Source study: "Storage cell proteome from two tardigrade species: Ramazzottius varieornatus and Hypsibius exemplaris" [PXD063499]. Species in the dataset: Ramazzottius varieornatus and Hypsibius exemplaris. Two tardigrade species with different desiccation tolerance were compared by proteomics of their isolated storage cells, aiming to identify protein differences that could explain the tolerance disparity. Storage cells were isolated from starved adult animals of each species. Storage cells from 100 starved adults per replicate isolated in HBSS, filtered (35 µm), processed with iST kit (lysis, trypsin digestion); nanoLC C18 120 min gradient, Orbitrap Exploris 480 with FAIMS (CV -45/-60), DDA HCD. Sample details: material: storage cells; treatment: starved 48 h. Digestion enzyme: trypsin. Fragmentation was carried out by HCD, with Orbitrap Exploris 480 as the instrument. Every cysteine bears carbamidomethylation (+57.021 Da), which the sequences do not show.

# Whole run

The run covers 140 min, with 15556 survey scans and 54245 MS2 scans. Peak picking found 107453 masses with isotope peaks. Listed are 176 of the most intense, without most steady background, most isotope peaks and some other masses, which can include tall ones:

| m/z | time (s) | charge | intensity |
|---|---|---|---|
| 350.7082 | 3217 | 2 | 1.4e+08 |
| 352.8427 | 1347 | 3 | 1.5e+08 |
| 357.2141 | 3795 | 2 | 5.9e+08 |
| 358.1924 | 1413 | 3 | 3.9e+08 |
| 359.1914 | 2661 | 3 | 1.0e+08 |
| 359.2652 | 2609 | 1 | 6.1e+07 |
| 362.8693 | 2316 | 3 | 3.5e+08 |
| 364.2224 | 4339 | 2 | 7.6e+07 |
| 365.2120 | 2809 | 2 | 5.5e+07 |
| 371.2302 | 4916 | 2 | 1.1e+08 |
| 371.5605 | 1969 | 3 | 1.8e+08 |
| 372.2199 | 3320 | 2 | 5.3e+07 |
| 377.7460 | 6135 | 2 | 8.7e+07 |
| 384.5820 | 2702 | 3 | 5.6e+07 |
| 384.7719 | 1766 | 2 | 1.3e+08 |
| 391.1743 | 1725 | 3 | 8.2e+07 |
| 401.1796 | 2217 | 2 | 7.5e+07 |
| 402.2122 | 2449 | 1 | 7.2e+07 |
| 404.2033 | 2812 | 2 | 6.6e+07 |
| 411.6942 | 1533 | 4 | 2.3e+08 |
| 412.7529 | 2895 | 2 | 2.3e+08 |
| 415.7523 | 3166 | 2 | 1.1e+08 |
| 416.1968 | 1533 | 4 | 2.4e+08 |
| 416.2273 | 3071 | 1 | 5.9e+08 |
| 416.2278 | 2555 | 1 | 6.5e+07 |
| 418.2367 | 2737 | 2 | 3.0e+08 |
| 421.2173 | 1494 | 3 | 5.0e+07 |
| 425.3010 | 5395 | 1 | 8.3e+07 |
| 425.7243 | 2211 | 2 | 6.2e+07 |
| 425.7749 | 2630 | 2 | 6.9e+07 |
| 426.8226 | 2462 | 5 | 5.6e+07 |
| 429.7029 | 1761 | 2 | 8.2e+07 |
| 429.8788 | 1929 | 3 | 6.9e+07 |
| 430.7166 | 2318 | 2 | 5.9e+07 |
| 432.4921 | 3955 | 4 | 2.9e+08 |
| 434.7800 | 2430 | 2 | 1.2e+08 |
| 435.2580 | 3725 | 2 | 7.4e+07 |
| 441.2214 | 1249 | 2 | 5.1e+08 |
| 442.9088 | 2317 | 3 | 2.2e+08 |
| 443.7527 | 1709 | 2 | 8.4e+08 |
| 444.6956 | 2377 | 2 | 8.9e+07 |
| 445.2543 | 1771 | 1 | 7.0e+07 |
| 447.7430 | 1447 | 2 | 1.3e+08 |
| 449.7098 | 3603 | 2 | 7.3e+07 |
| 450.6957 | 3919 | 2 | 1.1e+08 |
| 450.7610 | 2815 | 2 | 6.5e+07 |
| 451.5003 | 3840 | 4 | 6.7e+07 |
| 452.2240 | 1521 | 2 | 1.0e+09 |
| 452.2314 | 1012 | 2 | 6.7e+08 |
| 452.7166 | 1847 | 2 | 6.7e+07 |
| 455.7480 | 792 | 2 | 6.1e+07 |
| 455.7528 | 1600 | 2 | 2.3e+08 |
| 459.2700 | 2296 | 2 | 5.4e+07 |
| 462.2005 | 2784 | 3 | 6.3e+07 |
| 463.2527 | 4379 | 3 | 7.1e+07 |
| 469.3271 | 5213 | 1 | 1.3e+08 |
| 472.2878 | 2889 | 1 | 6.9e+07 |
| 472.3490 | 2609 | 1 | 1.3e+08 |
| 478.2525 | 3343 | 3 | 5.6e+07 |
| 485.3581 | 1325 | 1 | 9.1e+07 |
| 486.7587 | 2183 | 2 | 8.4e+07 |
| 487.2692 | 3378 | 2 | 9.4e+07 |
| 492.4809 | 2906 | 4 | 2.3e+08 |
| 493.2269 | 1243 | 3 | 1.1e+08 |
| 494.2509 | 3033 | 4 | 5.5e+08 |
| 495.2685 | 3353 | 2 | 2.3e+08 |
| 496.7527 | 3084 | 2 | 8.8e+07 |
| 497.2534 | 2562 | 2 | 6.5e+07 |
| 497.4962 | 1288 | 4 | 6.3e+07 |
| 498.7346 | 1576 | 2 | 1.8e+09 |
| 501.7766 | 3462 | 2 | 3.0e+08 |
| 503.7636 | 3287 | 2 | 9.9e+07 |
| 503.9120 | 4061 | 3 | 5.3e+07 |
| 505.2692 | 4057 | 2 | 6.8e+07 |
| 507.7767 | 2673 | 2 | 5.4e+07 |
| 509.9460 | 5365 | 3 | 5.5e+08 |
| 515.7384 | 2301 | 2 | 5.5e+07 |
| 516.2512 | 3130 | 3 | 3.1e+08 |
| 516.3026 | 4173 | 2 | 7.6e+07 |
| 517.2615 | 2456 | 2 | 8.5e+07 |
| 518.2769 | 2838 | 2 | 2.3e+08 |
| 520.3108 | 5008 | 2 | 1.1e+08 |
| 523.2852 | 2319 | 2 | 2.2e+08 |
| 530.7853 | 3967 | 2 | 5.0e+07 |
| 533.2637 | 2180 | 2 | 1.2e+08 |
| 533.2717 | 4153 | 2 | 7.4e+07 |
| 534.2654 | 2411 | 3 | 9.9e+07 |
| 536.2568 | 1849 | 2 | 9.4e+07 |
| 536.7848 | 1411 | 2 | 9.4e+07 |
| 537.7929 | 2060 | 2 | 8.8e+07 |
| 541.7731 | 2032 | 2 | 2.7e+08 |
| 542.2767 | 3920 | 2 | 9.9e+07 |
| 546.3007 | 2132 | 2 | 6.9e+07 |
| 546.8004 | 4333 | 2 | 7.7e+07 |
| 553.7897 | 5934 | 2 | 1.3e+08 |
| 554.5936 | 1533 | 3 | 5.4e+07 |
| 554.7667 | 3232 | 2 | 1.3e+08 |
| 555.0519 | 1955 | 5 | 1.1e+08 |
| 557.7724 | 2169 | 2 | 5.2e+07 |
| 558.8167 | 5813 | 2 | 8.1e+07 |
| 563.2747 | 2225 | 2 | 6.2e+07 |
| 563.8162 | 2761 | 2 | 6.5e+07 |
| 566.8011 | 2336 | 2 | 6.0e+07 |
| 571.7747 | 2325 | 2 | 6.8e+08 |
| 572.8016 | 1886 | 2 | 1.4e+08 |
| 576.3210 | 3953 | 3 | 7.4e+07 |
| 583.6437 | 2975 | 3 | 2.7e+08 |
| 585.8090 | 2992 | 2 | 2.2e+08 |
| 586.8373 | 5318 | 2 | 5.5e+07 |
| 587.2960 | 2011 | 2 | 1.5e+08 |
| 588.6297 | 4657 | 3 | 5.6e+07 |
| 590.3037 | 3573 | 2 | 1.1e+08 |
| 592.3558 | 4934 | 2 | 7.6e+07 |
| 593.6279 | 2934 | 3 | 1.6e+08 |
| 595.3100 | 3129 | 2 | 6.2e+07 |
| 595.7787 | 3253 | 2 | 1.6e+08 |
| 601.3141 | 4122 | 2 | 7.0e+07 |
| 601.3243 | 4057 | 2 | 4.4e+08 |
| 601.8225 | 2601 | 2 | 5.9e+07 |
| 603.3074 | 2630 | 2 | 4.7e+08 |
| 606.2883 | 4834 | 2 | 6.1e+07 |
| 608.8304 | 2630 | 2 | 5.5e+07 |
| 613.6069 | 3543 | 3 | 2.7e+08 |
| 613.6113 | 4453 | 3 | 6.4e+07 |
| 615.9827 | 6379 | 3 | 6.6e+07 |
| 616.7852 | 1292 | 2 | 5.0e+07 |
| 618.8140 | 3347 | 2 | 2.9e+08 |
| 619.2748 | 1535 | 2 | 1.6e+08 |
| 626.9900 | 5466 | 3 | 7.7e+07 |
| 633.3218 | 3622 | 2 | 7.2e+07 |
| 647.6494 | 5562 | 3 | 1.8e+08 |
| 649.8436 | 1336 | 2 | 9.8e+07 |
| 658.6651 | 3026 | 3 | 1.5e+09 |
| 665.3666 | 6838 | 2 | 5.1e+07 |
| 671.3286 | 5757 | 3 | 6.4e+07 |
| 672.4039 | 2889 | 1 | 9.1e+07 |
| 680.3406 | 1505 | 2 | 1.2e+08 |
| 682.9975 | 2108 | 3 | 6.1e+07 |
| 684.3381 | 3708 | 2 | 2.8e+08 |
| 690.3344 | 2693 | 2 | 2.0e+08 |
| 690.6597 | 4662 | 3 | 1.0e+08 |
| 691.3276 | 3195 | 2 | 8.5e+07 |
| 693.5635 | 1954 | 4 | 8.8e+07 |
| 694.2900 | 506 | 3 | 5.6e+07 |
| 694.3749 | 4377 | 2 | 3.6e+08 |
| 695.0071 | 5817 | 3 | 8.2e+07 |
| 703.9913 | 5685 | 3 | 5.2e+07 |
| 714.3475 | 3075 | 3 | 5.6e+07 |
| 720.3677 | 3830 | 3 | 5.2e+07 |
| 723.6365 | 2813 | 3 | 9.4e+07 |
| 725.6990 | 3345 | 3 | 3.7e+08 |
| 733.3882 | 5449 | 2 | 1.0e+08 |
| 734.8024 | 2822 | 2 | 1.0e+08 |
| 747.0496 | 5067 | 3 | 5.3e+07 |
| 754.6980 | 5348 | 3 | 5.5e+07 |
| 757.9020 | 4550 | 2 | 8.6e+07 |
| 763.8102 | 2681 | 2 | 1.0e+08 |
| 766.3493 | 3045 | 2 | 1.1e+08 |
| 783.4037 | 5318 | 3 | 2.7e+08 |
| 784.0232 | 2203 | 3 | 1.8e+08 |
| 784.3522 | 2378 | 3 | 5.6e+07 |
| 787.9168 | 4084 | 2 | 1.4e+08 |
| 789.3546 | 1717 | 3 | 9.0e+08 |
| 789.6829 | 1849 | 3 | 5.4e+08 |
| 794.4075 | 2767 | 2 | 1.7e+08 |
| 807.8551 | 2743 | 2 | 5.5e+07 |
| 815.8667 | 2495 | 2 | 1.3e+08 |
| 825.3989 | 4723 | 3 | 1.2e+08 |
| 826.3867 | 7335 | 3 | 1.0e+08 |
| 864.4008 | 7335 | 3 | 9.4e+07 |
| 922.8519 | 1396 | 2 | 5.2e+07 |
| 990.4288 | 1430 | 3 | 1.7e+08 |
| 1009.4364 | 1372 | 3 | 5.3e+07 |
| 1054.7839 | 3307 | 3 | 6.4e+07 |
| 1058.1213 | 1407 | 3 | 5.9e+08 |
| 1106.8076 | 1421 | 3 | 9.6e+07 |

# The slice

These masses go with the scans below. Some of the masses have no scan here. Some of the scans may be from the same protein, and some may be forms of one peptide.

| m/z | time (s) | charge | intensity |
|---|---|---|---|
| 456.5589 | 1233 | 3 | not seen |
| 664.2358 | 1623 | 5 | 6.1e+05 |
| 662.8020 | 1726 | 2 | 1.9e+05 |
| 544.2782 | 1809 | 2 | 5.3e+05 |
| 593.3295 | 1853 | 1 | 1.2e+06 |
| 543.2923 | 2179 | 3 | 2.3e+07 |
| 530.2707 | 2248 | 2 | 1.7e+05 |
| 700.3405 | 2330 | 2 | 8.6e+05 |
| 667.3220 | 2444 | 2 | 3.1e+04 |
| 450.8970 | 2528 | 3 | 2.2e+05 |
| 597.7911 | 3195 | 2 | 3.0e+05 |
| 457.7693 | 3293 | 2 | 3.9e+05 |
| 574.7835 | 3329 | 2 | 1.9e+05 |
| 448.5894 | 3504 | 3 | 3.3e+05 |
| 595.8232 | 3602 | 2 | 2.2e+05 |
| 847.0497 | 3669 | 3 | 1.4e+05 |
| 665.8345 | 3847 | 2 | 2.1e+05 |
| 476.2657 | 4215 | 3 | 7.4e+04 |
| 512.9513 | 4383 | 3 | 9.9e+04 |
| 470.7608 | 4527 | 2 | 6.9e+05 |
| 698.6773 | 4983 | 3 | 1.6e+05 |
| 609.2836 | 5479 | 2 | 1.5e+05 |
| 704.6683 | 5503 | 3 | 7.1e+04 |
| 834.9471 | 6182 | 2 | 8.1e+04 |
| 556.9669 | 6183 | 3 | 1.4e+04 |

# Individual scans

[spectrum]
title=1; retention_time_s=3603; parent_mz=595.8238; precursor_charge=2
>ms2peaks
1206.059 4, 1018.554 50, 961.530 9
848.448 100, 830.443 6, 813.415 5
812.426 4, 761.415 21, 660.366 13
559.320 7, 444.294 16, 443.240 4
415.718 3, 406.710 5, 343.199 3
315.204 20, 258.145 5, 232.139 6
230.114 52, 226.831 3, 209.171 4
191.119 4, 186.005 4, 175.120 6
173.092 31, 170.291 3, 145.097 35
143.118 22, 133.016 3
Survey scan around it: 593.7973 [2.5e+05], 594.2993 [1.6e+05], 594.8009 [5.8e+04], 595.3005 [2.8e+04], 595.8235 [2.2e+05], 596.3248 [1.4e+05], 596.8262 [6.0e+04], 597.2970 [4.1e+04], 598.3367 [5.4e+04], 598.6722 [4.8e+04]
Assignments: 175.120 [y1 +R], 232.139 [y2 +G], 444.294 [y4 +LV], 559.320 [y5 +D], 660.366 [y6 +T], 761.415 [y7 +T], 848.448 [y8 +S], 961.530 [y9 +I], 1018.554 [y10 +G], 173.092 [b2 +TA], 230.114 [b3 +G], 343.199 [b4 +I], 830.443 [y8-H2O], 415.718 [y8-H2O++], 145.097 [a2], 315.204 [a4], 258.145 [int GIS]
Sequence: TAGISTTDLVGR
ID confidence: confident, 99%
Alternative assignments: -

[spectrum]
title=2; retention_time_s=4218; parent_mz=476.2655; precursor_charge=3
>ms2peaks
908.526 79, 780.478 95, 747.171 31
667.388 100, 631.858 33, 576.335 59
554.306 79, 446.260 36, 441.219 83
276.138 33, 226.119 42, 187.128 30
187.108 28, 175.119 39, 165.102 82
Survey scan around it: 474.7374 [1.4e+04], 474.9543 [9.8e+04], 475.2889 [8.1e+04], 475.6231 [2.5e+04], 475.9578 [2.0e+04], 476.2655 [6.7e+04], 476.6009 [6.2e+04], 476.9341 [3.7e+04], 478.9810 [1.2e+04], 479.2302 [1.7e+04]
Assignments: 175.119 [y1 +R], 441.219 [y3 +HE], 554.306 [y4 +L], 667.388 [y5 +L], 780.478 [y6 +L], 908.526 [y7 +Q], 576.335 [y10++ +GSV], 276.138 [b2 +FQ], 446.260 [y7-NH3++], 631.858 [y11-NH3++], 187.108 [int SV]
Sequence: FQGSVQLLLHER
ID confidence: confident, 99%
Alternative assignments: -

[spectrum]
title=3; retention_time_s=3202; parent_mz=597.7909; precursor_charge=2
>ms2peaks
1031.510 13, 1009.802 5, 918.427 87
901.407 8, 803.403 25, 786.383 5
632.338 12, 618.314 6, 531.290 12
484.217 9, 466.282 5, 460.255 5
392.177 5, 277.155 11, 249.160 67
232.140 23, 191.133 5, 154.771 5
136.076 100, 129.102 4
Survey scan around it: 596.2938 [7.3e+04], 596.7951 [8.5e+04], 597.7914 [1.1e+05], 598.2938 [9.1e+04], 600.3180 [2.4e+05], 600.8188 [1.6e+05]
Assignments: 232.140 [y2 +GR], 460.255 [y4 +LD], 531.290 [y5 +A], 632.338 [y6 +T], 803.403 [y8 +GN], 918.427 [y9 +D], 1031.510 [y10 +L], 277.155 [b2 +YL], 392.177 [b3 +D], 786.383 [y8-NH3], 901.407 [y9-NH3], 249.160 [a2], 136.076 [immonium Y]
Sequence: YLDGNTALDGR
ID confidence: confident, 99%
Alternative assignments: -

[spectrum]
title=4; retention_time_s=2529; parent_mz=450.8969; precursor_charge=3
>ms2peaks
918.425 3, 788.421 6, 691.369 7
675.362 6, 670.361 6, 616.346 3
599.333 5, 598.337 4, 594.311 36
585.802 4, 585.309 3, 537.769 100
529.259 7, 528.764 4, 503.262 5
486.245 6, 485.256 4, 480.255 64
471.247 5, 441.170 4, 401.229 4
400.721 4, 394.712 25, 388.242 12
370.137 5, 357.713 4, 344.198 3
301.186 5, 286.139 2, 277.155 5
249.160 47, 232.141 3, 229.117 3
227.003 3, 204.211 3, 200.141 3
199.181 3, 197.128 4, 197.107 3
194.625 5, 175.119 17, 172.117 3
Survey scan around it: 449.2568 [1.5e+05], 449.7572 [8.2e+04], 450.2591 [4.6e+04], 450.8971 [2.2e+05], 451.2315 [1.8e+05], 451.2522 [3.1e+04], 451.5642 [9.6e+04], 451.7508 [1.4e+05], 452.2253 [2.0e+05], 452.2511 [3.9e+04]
Assignments: 175.119 [y1 +R], 388.242 [y3 +GR], 194.625 [y3++], 344.198 [y6++ +ALD], 480.255 [y9++ +GNT], 537.769 [y10++ +D], 594.311 [y11++ +L], 277.155 [b2 +YL], 485.256 [y4-H2O], 486.245 [y4-NH3], 598.337 [y5-H2O], 670.361 [y6-NH3], 471.247 [y9-H2O++], 528.764 [y10-H2O++], 529.259 [y10-NH3++], 585.309 [y11-H2O++], 585.802 [y11-NH3++], 249.160 [a2], 229.117 [int LD], 286.139 [int LDG]
Sequence: YLDGNTALDGRR
ID confidence: confident, 99%
Alternative assignments: -

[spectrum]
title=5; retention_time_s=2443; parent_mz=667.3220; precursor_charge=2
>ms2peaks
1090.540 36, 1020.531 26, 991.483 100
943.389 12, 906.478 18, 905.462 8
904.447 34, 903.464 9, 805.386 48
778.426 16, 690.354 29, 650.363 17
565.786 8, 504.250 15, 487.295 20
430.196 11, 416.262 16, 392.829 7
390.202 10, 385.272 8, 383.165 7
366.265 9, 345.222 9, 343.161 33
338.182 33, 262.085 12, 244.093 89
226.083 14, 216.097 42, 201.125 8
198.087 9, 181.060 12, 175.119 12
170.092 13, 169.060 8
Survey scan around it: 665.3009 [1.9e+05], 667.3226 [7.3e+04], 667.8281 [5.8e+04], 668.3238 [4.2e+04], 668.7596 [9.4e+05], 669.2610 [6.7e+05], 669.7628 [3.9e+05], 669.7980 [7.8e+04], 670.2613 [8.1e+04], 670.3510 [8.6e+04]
Assignments: 175.119 [y1 +R], 504.250 [y5], 690.354 [y7 +SV], 805.386 [y8 +D], 904.447 [y9 +V], 991.483 [y10 +S], 1090.540 [y11 +V], 244.093 [b2 +NE], 343.161 [b3 +V], 430.196 [b4 +S], 226.083 [b2-H2O], 216.097 [a2]
Sequence: NEVSVDSVNSAGR
ID confidence: confident, 99%
Alternative assignments: -

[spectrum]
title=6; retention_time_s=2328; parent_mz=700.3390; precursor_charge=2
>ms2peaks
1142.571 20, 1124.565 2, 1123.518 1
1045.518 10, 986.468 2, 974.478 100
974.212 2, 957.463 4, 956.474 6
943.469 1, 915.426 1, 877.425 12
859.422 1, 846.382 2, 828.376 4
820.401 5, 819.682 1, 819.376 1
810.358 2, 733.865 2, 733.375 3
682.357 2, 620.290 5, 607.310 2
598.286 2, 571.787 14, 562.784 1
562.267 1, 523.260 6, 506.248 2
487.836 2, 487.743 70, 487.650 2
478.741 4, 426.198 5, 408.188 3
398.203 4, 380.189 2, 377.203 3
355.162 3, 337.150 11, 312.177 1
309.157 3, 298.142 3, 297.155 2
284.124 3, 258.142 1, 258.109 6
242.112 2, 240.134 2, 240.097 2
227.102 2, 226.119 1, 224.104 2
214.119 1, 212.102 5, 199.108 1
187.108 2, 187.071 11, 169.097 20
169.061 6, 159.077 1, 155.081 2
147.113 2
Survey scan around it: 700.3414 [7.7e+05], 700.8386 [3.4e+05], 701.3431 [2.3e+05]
Assignments: 147.113 [y1 +K], 377.203 [y3 +TE], 506.248 [y4 +E], 620.290 [y5 +N], 733.375 [y6 +L], 820.401 [y7 +S], 877.425 [y8 +G], 974.478 [y9 +P], 487.743 [y9++], 1045.518 [y10 +A], 1142.571 [y11 +P], 571.787 [y11++], 607.310 [y12++ +A], 187.071 [b2 +EG], 258.109 [b3 +A], 355.162 [b4 +P], 426.198 [b5 +A], 258.142 [y2-H2O], 859.422 [y8-H2O], 956.474 [y9-H2O], 957.463 [y9-NH3], 478.741 [y9-H2O++], 1124.565 [y11-H2O], 562.784 [y11-H2O++], 169.061 [b2-H2O], 240.097 [b3-H2O], 337.150 [b4-H2O], 408.188 [b5-H2O], 562.267 [b7-H2O], 159.077 [a2], 398.203 [a5], 155.081 [int PG], 169.097 [int AP], 224.104 [int PGS-H2O], 226.119 [int GAP], 240.134 [int APA], 242.112 [int PGS], 297.155 [int GAPA], 598.286 [int PGSLNE]
Sequence: EGAPAPGSLNETEK
ID confidence: confident, 99%
Alternative assignments: -

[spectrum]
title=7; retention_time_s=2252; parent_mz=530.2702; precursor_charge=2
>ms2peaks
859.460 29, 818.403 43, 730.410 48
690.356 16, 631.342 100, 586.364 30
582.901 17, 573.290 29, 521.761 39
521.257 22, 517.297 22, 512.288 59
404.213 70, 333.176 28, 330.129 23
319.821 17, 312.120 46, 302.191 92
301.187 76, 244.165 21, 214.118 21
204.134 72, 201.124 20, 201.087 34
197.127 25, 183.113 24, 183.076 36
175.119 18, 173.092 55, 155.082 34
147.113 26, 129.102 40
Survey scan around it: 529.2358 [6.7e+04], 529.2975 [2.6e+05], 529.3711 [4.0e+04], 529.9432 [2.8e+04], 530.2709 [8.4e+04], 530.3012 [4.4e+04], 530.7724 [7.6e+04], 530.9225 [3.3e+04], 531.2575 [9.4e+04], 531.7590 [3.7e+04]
Assignments: 147.113 [y1 +K], 204.134 [y2 +G], 333.176 [y3 +E], 404.213 [y4 +A], 517.297 [y5 +I], 631.342 [y6 +N], 730.410 [y7 +V], 201.087 [b2 +EA], 330.129 [b3 +E], 129.102 [y1-H2O], 183.076 [b2-H2O], 312.120 [b3-H2O], 173.092 [a2], 521.761 [prec-NH3++], 214.118 [int VN]
Sequence: EAEVNIAEGK
ID confidence: confident, 99%
Alternative assignments: -

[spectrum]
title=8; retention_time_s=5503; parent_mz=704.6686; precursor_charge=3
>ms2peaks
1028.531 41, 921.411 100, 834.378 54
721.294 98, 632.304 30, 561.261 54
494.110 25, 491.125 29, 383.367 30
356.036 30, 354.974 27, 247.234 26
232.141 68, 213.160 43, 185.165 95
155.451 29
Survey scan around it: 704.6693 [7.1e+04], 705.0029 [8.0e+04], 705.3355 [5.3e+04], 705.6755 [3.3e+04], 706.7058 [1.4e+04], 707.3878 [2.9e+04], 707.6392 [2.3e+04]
Assignments: 232.141 [y2 +GR], 561.261 [y5 +DVD], 721.294 [y6 +C], 834.378 [y7 +L], 921.411 [y8 +S], 213.160 [b2 +VL], 1028.531 [b10], 185.165 [a2]
Sequence: VLTTADLGQEYSLCDVDGR
ID confidence: probable, 90%
Alternative assignments: -

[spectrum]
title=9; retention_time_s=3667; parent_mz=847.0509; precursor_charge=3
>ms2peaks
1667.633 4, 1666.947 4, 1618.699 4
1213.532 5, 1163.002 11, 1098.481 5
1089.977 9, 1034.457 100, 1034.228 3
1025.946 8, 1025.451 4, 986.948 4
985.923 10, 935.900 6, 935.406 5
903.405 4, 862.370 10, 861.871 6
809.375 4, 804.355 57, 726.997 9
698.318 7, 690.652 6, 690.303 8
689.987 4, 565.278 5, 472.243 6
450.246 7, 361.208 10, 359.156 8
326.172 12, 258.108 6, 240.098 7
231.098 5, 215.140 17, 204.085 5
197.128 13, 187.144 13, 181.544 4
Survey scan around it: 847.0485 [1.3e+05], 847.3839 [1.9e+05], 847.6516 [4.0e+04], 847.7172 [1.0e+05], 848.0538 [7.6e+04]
Assignments: 450.246 [y3 +FQR], 565.278 [y4 +D], 698.318 [y11++], 804.355 [y13++ +PD], 861.871 [y14++ +D], 935.406 [y15++ +F], 985.923 [y16++ +T], 1034.457 [y17++ +P], 1098.481 [y18++ +Q], 1163.002 [y19++ +E], 1213.532 [y20++ +T], 215.140 [b2 +IT], 472.243 [b4 +EQ], 1025.451 [y17-H2O++], 1025.946 [y17-NH3++], 1089.977 [y18-NH3++], 197.128 [b2-H2O], 326.172 [b3-H2O], 187.144 [a2], 231.098 [int TE], 240.098 [int EQ-H2O], 258.108 [int EQ], 359.156 [int TEQ], 862.370 [y14++ M+1], 935.900 [y15++ M+1]
Sequence: ITEQPTFDPDRSQEQSDDFQR
ID confidence: confident, 99%
Alternative assignments: -

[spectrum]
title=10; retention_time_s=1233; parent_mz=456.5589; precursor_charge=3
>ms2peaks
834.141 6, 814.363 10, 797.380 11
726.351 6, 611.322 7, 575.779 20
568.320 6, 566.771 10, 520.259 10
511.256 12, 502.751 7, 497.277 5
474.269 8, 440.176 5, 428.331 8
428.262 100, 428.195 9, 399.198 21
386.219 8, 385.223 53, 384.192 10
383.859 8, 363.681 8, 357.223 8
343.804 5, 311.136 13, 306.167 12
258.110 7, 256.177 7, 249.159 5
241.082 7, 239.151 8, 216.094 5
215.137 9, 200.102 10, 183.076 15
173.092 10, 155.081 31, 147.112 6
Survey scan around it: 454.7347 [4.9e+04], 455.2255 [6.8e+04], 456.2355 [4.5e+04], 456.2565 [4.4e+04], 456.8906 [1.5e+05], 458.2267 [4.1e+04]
Assignments: 147.112 [y1 +K], 474.269 [y4 +AQQ], 611.322 [y5 +H], 306.167 [y5++], 726.351 [y6 +D], 363.681 [y6++], 797.380 [y7 +A], 399.198 [y7++], 520.259 [y9++ +EL], 511.256 [y9-H2O++], 575.779 [y10-NH3++], 183.076 [b2-H2O], 311.136 [b3-H2O], 440.176 [b4-H2O], 173.092 [a2]
Sequence: EAQELADHAQQK
ID confidence: probable, 85%
Alternative assignments: none of these - unlikely, 15%

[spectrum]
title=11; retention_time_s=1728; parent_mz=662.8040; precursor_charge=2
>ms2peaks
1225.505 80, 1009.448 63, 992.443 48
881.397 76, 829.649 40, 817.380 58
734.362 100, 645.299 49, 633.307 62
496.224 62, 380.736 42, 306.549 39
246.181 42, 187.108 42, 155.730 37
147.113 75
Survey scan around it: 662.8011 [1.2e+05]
Assignments: 147.113 [y1 +K], 246.181 [y2 +V], 633.307 [y5 +EEE], 734.362 [y6 +T], 881.397 [y7 +M(ox)], 1009.448 [y8 +Q], 1225.505 [y10 +SE], 187.108 [b2 +VS], 992.443 [y8-NH3], 496.224 [y8-H2O++]
Sequence: VSEQM(ox)TEEEVK
ID confidence: confident, 99%
Alternative assignments: -

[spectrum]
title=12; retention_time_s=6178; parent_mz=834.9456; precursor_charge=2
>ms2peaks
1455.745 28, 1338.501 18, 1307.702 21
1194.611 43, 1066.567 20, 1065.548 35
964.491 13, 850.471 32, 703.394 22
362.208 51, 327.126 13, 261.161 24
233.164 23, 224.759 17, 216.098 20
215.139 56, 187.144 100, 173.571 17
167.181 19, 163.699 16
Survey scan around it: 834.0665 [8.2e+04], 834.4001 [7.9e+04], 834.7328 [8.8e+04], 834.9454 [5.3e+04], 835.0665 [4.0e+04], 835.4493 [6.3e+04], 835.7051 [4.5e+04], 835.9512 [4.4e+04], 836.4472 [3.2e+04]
Assignments: 703.394 [y7], 850.471 [y8 +F], 1065.548 [y10 +NT], 1194.611 [y11 +E], 1307.702 [y12 +L], 215.139 [b2 +TI], 362.208 [b3 +F], 187.144 [a2], 216.098 [int NT], 233.164 [int IF-CO], 261.161 [int IF]
Sequence: TIFLENTFGDTAVLK
ID confidence: probable, 90%
Alternative assignments: -

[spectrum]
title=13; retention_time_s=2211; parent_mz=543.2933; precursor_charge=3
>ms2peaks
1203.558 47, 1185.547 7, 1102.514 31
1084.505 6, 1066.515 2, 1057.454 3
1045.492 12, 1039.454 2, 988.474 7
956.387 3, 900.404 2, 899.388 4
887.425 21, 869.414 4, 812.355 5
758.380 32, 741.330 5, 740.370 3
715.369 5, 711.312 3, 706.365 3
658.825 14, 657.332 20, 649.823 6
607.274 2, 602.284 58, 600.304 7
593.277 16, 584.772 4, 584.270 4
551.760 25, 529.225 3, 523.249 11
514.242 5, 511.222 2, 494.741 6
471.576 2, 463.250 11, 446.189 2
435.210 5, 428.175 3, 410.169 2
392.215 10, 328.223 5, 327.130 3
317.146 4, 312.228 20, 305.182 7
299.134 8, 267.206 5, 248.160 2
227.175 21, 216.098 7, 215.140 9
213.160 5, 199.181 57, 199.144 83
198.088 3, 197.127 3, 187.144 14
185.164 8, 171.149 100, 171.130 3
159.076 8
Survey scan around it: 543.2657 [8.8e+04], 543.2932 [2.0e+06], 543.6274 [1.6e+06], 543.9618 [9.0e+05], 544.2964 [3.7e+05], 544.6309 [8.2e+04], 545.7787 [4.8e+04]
Assignments: 248.160 [y2 +TK], 305.182 [y3 +G], 392.215 [y4 +S], 463.250 [y5 +A], 657.332 [y7 +GH], 758.380 [y8 +T], 887.425 [y9 +E], 988.474 [y10 +T], 494.741 [y10++], 1045.492 [y11 +G], 523.249 [y11++], 1102.514 [y12 +G], 551.760 [y12++], 1203.558 [y13 +T], 602.284 [y13++], 658.825 [y14++ +I], 715.369 [y15++ +I], 199.144 [b2 +VV], 312.228 [b3 +I], 740.370 [y8-H2O], 869.414 [y9-H2O], 435.210 [y9-H2O++], 514.242 [y11-H2O++], 1084.505 [y12-H2O], 1185.547 [y13-H2O], 593.277 [y13-H2O++], 649.823 [y14-H2O++], 706.365 [y15-H2O++], 171.149 [a2], 159.076 [int TG], 185.164 [int VI-CO], 187.144 [int IT-CO], 197.127 [int IT-H2O], 198.088 [int TGG-H2O], 199.181 [int II-CO], 213.160 [int VI], 215.140 [int IT], 216.098 [int TGG], 227.175 [int II], 317.146 [int TGGT], 328.223 [int IIT]
Sequence: VVIITGGTETGHASGTK
ID confidence: confident, 99%
Alternative assignments: -

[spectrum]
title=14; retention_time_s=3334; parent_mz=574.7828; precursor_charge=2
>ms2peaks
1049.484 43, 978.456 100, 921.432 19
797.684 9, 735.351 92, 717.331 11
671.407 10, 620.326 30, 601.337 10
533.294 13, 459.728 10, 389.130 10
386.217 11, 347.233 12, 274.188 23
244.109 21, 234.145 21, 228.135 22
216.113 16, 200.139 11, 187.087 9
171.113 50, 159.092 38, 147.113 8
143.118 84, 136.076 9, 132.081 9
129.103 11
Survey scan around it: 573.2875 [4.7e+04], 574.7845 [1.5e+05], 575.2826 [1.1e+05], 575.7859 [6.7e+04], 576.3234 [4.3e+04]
Assignments: 147.113 [y1 +K], 234.145 [y2 +S], 347.233 [y3 +I], 533.294 [y5 +GE], 620.326 [y6 +S], 735.351 [y7 +D], 921.432 [y8 +W], 978.456 [y9 +G], 1049.484 [y10 +A], 171.113 [b2 +VA], 228.135 [b3 +G], 129.103 [y1-H2O], 143.118 [a2], 200.139 [a3], 216.113 [int GW-CO], 244.109 [int GW], 389.130 [int DSGE], 159.092 [immonium W]
Sequence: VAGWDSGEISK
ID confidence: confident, 99%
Alternative assignments: -

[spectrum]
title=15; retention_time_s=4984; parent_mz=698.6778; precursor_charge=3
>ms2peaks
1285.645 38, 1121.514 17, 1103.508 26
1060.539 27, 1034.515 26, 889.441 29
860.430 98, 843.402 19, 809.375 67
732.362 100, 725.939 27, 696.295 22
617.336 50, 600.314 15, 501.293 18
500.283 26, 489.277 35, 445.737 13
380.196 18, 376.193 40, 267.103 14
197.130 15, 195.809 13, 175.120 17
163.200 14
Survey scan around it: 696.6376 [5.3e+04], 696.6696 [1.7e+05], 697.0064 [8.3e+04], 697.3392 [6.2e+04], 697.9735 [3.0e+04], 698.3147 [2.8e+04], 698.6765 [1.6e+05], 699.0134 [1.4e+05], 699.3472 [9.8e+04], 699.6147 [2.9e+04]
Assignments: 175.120 [y1 +R], 376.193 [y3 +SN], 489.277 [y4 +L], 617.336 [y5 +Q], 732.362 [y6 +D], 860.430 [y7 +Q], 1060.539 [y9 +SL], 1285.645 [y11 +PQ], 696.295 [b6], 809.375 [b7 +L], 1121.514 [b10 +PQS], 600.314 [y5-NH3], 843.402 [y7-NH3], 1103.508 [b10-H2O]
Sequence: DSNIEHLPQSLQDQLSNR
ID confidence: confident, 99%
Alternative assignments: -

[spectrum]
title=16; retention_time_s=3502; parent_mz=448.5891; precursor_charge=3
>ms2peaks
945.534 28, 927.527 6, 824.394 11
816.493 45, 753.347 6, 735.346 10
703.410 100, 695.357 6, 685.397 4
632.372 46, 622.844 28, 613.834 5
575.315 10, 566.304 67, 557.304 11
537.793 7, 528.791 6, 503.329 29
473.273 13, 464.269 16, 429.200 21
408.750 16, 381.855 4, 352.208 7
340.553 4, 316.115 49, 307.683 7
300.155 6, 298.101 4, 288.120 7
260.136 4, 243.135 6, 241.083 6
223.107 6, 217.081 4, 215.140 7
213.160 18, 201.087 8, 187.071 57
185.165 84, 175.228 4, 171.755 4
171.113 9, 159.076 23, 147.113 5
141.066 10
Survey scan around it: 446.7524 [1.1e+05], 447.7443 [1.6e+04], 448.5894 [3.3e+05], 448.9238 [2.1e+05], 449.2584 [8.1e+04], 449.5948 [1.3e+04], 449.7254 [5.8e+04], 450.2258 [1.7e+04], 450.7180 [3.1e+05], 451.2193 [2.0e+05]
Assignments: 147.113 [y1 +K], 503.329 [y4 +TVR], 632.372 [y5 +E], 703.410 [y6 +A], 352.208 [y6++], 816.493 [y7 +L], 408.750 [y7++], 945.534 [y8 +E], 473.273 [y8++], 537.793 [y9++ +E], 566.304 [y10++ +G], 622.844 [y11++ +L], 213.160 [b2 +VL], 307.683 [y5-H2O++], 685.397 [y6-H2O], 927.527 [y8-H2O], 464.269 [y8-H2O++], 528.791 [y9-H2O++], 557.304 [y10-H2O++], 613.834 [y11-H2O++], 185.165 [a2], 159.076 [int GE-CO], 171.113 [int LG], 187.071 [int GE], 201.087 [int AE], 215.140 [int EL-CO], 243.135 [int EL], 298.101 [int GEE-H2O], 300.155 [int LGE], 316.115 [int GEE], 429.200 [int LGEE]
Sequence: VLGEELAETVRK
ID confidence: confident, 99%
Alternative assignments: -

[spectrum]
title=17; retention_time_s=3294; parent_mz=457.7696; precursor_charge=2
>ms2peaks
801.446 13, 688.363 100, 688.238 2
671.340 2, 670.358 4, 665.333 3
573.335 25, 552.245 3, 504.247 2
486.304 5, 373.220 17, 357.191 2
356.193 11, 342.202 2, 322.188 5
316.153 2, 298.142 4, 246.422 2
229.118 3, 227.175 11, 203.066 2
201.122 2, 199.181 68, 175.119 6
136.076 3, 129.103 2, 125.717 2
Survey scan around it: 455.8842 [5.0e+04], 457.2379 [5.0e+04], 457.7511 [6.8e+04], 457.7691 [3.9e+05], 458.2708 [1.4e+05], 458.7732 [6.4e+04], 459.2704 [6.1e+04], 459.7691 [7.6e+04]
Assignments: 175.119 [y1 +R], 373.220 [y3 +PT], 486.304 [y4 +L], 573.335 [y5 +S], 688.363 [y6 +D], 801.446 [y7 +I], 227.175 [b2 +LI], 342.202 [b3 +D], 356.193 [y3-NH3], 670.358 [y6-H2O], 671.340 [y6-NH3], 199.181 [a2], 201.122 [int SL], 203.066 [int DS], 229.118 [int ID], 298.142 [int IDS-H2O], 316.153 [int IDS]
Sequence: LIDSLPTR
ID confidence: confident, 99%
Alternative assignments: -

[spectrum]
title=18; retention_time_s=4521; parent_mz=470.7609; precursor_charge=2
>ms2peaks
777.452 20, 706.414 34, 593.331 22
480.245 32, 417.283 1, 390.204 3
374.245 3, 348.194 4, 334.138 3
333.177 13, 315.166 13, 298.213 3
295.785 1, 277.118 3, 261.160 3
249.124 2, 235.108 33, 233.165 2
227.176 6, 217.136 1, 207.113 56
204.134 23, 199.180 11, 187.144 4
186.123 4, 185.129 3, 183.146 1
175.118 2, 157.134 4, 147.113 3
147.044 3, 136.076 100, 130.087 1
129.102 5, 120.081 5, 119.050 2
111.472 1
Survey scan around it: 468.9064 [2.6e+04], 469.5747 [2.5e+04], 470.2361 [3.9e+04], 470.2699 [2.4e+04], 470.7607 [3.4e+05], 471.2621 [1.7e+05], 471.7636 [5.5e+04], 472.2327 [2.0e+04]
Assignments: 147.113 [y1 +K], 204.134 [y2 +G], 333.177 [y3 +E], 480.245 [y4 +F], 593.331 [y5 +I], 706.414 [y6 +L], 777.452 [y7 +A], 235.108 [b2 +YA], 348.194 [b3 +L], 129.102 [y1-H2O], 130.087 [y1-NH3], 186.123 [y2-H2O], 315.166 [y3-H2O], 207.113 [a2], 157.134 [int AL-CO], 185.129 [int AL], 199.180 [int LI-CO], 227.176 [int LI], 233.165 [int IF-CO], 249.124 [int FE-CO], 261.160 [int IF], 277.118 [int FE], 298.213 [int ALI], 334.138 [int FEG], 374.245 [int LIF], 390.204 [int IFE], 120.081 [immonium F], 136.076 [immonium Y]
Sequence: YALIFEGK
ID confidence: confident, 99%
Alternative assignments: -

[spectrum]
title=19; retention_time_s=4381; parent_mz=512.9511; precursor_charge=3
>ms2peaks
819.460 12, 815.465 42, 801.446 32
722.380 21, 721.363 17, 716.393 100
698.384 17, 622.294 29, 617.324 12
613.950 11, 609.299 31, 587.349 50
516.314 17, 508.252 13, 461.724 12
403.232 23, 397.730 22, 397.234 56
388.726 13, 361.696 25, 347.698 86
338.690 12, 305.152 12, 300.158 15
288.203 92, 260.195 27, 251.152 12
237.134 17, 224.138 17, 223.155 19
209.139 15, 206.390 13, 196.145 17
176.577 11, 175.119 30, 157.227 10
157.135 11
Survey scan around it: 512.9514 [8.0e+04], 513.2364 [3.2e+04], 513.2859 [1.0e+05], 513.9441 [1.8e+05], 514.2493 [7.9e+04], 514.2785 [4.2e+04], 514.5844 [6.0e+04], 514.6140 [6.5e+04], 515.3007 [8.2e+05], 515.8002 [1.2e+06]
Assignments: 175.119 [y1 +R], 288.203 [y2 +L], 403.232 [y3 +D], 516.314 [y4 +L], 587.349 [y5 +A], 716.393 [y6 +E], 815.465 [y7 +V], 237.134 [b2 +HV], 609.299 [b5 +KDE], 305.152 [b5++], 722.380 [b6 +I], 361.696 [b6++], 698.384 [y6-H2O], 209.139 [a2]
Sequence: HVKDEIVEALDLR
ID confidence: confident, 99%
Alternative assignments: -
Apparently also in the isolation window: HIGAENVM(ox)ILADIK, 3+, precursor 513.95. Ions: 251.152 [b2], 260.195 [y2], 508.252 [b5], 622.294 [b6], 721.363 [b7], 819.460 [y7]

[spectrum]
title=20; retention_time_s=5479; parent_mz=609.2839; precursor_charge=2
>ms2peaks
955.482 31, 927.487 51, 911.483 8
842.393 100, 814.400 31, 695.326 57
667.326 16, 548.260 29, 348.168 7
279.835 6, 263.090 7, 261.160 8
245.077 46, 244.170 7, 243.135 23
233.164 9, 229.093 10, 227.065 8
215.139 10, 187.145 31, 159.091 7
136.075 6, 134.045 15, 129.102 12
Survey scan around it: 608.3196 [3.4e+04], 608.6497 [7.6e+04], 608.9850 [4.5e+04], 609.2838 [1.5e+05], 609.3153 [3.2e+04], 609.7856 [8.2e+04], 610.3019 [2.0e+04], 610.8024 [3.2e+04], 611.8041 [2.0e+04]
Assignments: 134.045 [y1 +D], 263.090 [y2 +E], 548.260 [b5], 695.326 [b6 +F], 348.168 [b6++], 842.393 [b7 +F], 955.482 [b8 +L], 245.077 [y2-H2O], 814.400 [a7], 927.487 [a8], 215.139 [int LE-CO], 229.093 [int GGN], 233.164 [int FL-CO], 243.135 [int LE], 261.160 [int FL], 136.075 [immonium Y]
Sequence: RGGNYFFLED
ID confidence: confident, 99%
Alternative assignments: -

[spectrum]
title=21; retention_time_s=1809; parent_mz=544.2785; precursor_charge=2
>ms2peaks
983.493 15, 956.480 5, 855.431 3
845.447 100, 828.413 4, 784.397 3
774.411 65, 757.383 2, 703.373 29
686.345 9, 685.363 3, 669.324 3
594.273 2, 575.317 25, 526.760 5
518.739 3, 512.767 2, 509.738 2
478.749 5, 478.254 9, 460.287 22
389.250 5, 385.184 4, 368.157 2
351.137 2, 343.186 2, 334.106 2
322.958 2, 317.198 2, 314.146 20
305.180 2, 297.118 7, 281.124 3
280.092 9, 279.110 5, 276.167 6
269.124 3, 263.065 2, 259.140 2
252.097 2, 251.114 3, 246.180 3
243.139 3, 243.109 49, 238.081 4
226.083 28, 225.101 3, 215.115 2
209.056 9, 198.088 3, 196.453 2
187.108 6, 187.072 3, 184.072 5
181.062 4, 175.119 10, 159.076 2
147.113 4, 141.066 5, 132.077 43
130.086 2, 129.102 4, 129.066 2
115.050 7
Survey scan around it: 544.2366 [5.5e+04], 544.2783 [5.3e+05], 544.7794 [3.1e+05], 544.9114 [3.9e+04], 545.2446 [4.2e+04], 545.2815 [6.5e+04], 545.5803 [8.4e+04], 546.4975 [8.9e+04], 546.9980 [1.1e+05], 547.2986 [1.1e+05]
Assignments: 175.119 [y1 +R], 276.167 [y2 +T], 389.250 [y3 +L], 460.287 [y4 +A], 575.317 [y5 +D], 703.373 [y6 +Q], 774.411 [y7 +A], 845.447 [y8 +A], 243.109 [b2 +NQ], 314.146 [b3 +A], 385.184 [b4 +A], 259.140 [y2-NH3], 685.363 [y6-H2O], 686.345 [y6-NH3], 343.186 [y6-H2O++], 757.383 [y7-NH3], 956.480 [y9-NH3], 478.254 [y9-H2O++], 225.101 [b2-H2O], 226.083 [b2-NH3], 297.118 [b3-NH3], 368.157 [b4-NH3], 215.115 [a2], 159.076 [int DA-CO], 187.072 [int DA]
Sequence: NQAAQDALTR
ID confidence: confident, 99%
Alternative assignments: -

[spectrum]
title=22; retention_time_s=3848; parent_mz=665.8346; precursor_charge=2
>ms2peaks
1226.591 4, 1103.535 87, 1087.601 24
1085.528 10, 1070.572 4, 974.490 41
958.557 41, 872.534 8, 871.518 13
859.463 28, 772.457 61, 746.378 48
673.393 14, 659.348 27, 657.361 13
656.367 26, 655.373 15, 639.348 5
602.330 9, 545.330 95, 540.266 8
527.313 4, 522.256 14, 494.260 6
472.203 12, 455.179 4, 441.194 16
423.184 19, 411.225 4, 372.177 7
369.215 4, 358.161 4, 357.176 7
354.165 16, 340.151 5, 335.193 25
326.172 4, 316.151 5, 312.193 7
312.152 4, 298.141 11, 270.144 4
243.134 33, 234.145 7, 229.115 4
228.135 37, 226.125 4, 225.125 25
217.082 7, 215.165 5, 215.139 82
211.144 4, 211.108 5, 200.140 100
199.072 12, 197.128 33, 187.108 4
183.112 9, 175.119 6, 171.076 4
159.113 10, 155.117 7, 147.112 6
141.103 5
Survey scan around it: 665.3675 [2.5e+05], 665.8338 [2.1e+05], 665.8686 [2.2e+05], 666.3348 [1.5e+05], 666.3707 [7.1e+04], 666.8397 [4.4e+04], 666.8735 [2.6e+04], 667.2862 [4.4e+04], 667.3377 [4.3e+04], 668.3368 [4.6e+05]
Assignments: 175.119 [y1 +R], 602.330 [y5], 659.348 [y6 +G], 746.378 [y7 +S], 859.463 [y8 +L], 974.490 [y9 +D], 1103.535 [y10 +E], 228.135 [b2 +NI], 357.176 [b3 +E], 472.203 [b4 +D], 1085.528 [y10-H2O], 211.108 [b2-NH3], 340.151 [b3-NH3], 455.179 [b4-NH3], 200.140 [a2], 298.141 [int DLS-H2O], 316.151 [int DLS], 358.161 [int IED]
Sequence: NIEDLSGGELQR
ID confidence: confident, 99%
Alternative assignments: -
Apparently also in the isolation window: ELESVVQPITSK, 2+, precursor 665.37. Ions: 147.112 [y1], 234.145 [y2], 243.134 [b2], 335.193 [y3], 372.177 [b3], 545.330 [y5], 673.393 [y6], 772.457 [y7], 958.557 [y9], 1087.601 [y10]

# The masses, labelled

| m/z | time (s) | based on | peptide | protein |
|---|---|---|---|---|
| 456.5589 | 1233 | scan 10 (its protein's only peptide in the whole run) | EAQELADHAQQK | N-acetylneuraminate lyase (A0A1D1W6I8) (rests on one peptide) |
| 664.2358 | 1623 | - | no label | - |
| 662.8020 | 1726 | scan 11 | VSEQM(ox)TEEEVK | ABC transporter domain-containing protein (A0A1D1UH11) |
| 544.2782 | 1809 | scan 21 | NQAAQDALTR | ABC transporter domain-containing protein (A0A1D1UH11) |
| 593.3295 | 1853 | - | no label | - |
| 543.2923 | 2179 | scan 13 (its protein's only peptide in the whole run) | VVIITGGTETGHASGTK | ATPM5 (rests on one peptide) |
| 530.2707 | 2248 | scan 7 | EAEVNIAEGK | Band 7 domain-containing protein (A0A1D1VEH8) |
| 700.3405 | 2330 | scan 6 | EGAPAPGSLNETEK | Dehydrogenase/reductase SDR family member 1 (A0A1D1VKC6) |
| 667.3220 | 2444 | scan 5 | NEVSVDSVNSAGR | Band 7 domain-containing protein (A0A1D1VEH8) |
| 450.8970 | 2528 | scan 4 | YLDGNTALDGRR | UDP-glucuronosyltransferase (A0A1D1VXV6) |
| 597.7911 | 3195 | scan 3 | YLDGNTALDGR | UDP-glucuronosyltransferase (A0A1D1VXV6) |
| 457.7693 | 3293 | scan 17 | LIDSLPTR | UDP-glucuronosyltransferase (A0A1D1VXV6) |
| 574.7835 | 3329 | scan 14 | VAGWDSGEISK | UDP-glucuronosyltransferase (A0A1D1VXV6) |
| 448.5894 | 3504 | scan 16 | VLGEELAETVRK | UDP-glucuronosyltransferase (A0A1D1VXV6) |
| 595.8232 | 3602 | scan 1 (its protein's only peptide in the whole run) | TAGISTTDLVGR | ethanolamine-phosphate cytidylyltransferase (A0A9X6NIL4) (rests on one peptide) |
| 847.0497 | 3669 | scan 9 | ITEQPTFDPDRSQEQSDDFQR | UDP-glucuronosyltransferase (A0A1D1VXV6) |
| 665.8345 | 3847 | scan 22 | NIEDLSGGELQR | ABC transporter domain-containing protein (A0A1D1UH11) |
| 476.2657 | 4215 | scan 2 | FQGSVQLLLHER | ABC transporter domain-containing protein (A0A1D1UH11) |
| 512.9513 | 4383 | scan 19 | HVKDEIVEALDLR | ABC transporter domain-containing protein (A0A1D1UH11) |
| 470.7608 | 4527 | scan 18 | YALIFEGK | Uncharacterized protein (A0A1D1UFZ3) |
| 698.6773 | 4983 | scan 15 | DSNIEHLPQSLQDQLSNR | UDP-glucuronosyltransferase (A0A1D1VXV6) |
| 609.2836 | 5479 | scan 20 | RGGNYFFLED | ABC transporter domain-containing protein (A0A1D1UH11) |
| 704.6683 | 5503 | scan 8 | VLTTADLGQEYSLCDVDGR | Dehydrogenase/reductase SDR family member 1 (A0A1D1VKC6) |
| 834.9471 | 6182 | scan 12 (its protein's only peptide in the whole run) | TIFLENTFGDTAVLK | Uncharacterized protein (A0A1D1V9Q4) (rests on one peptide) |
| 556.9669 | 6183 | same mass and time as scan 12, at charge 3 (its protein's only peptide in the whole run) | TIFLENTFGDTAVLK | Uncharacterized protein (A0A1D1V9Q4) (rests on one peptide) |

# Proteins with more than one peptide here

- Scans 2, 11, 19, 20, 21 and 22: 6 peptides of ABC transporter domain-containing protein (RvY_01623-1, A0A1D1UH11). These scans cover residues 5-14, 202-214, 220-231, 340-350, 427-438 and 597-606 of its 606 residues.
- Scans 3, 4, 9, 14, 15, 16 and 17: 7 peptides of UDP-glucuronosyltransferase (RvY_16276-1, A0A1D1VXV6). These scans cover residues 105-112, 191-202, 326-343, 427-449 and 461-481 of its 486 residues.
- Scans 5 and 7: 2 peptides of Band 7 domain-containing protein (RvY_10961-1, A0A1D1VEH8). These scans cover residues 256-265 and 372-384 of its 400 residues.
- Scans 6 and 8: 2 peptides of Dehydrogenase/reductase SDR family member 1 (RvY_10389-1, A0A1D1VKC6). These scans cover residues 43-56 and 275-293 of its 335 residues.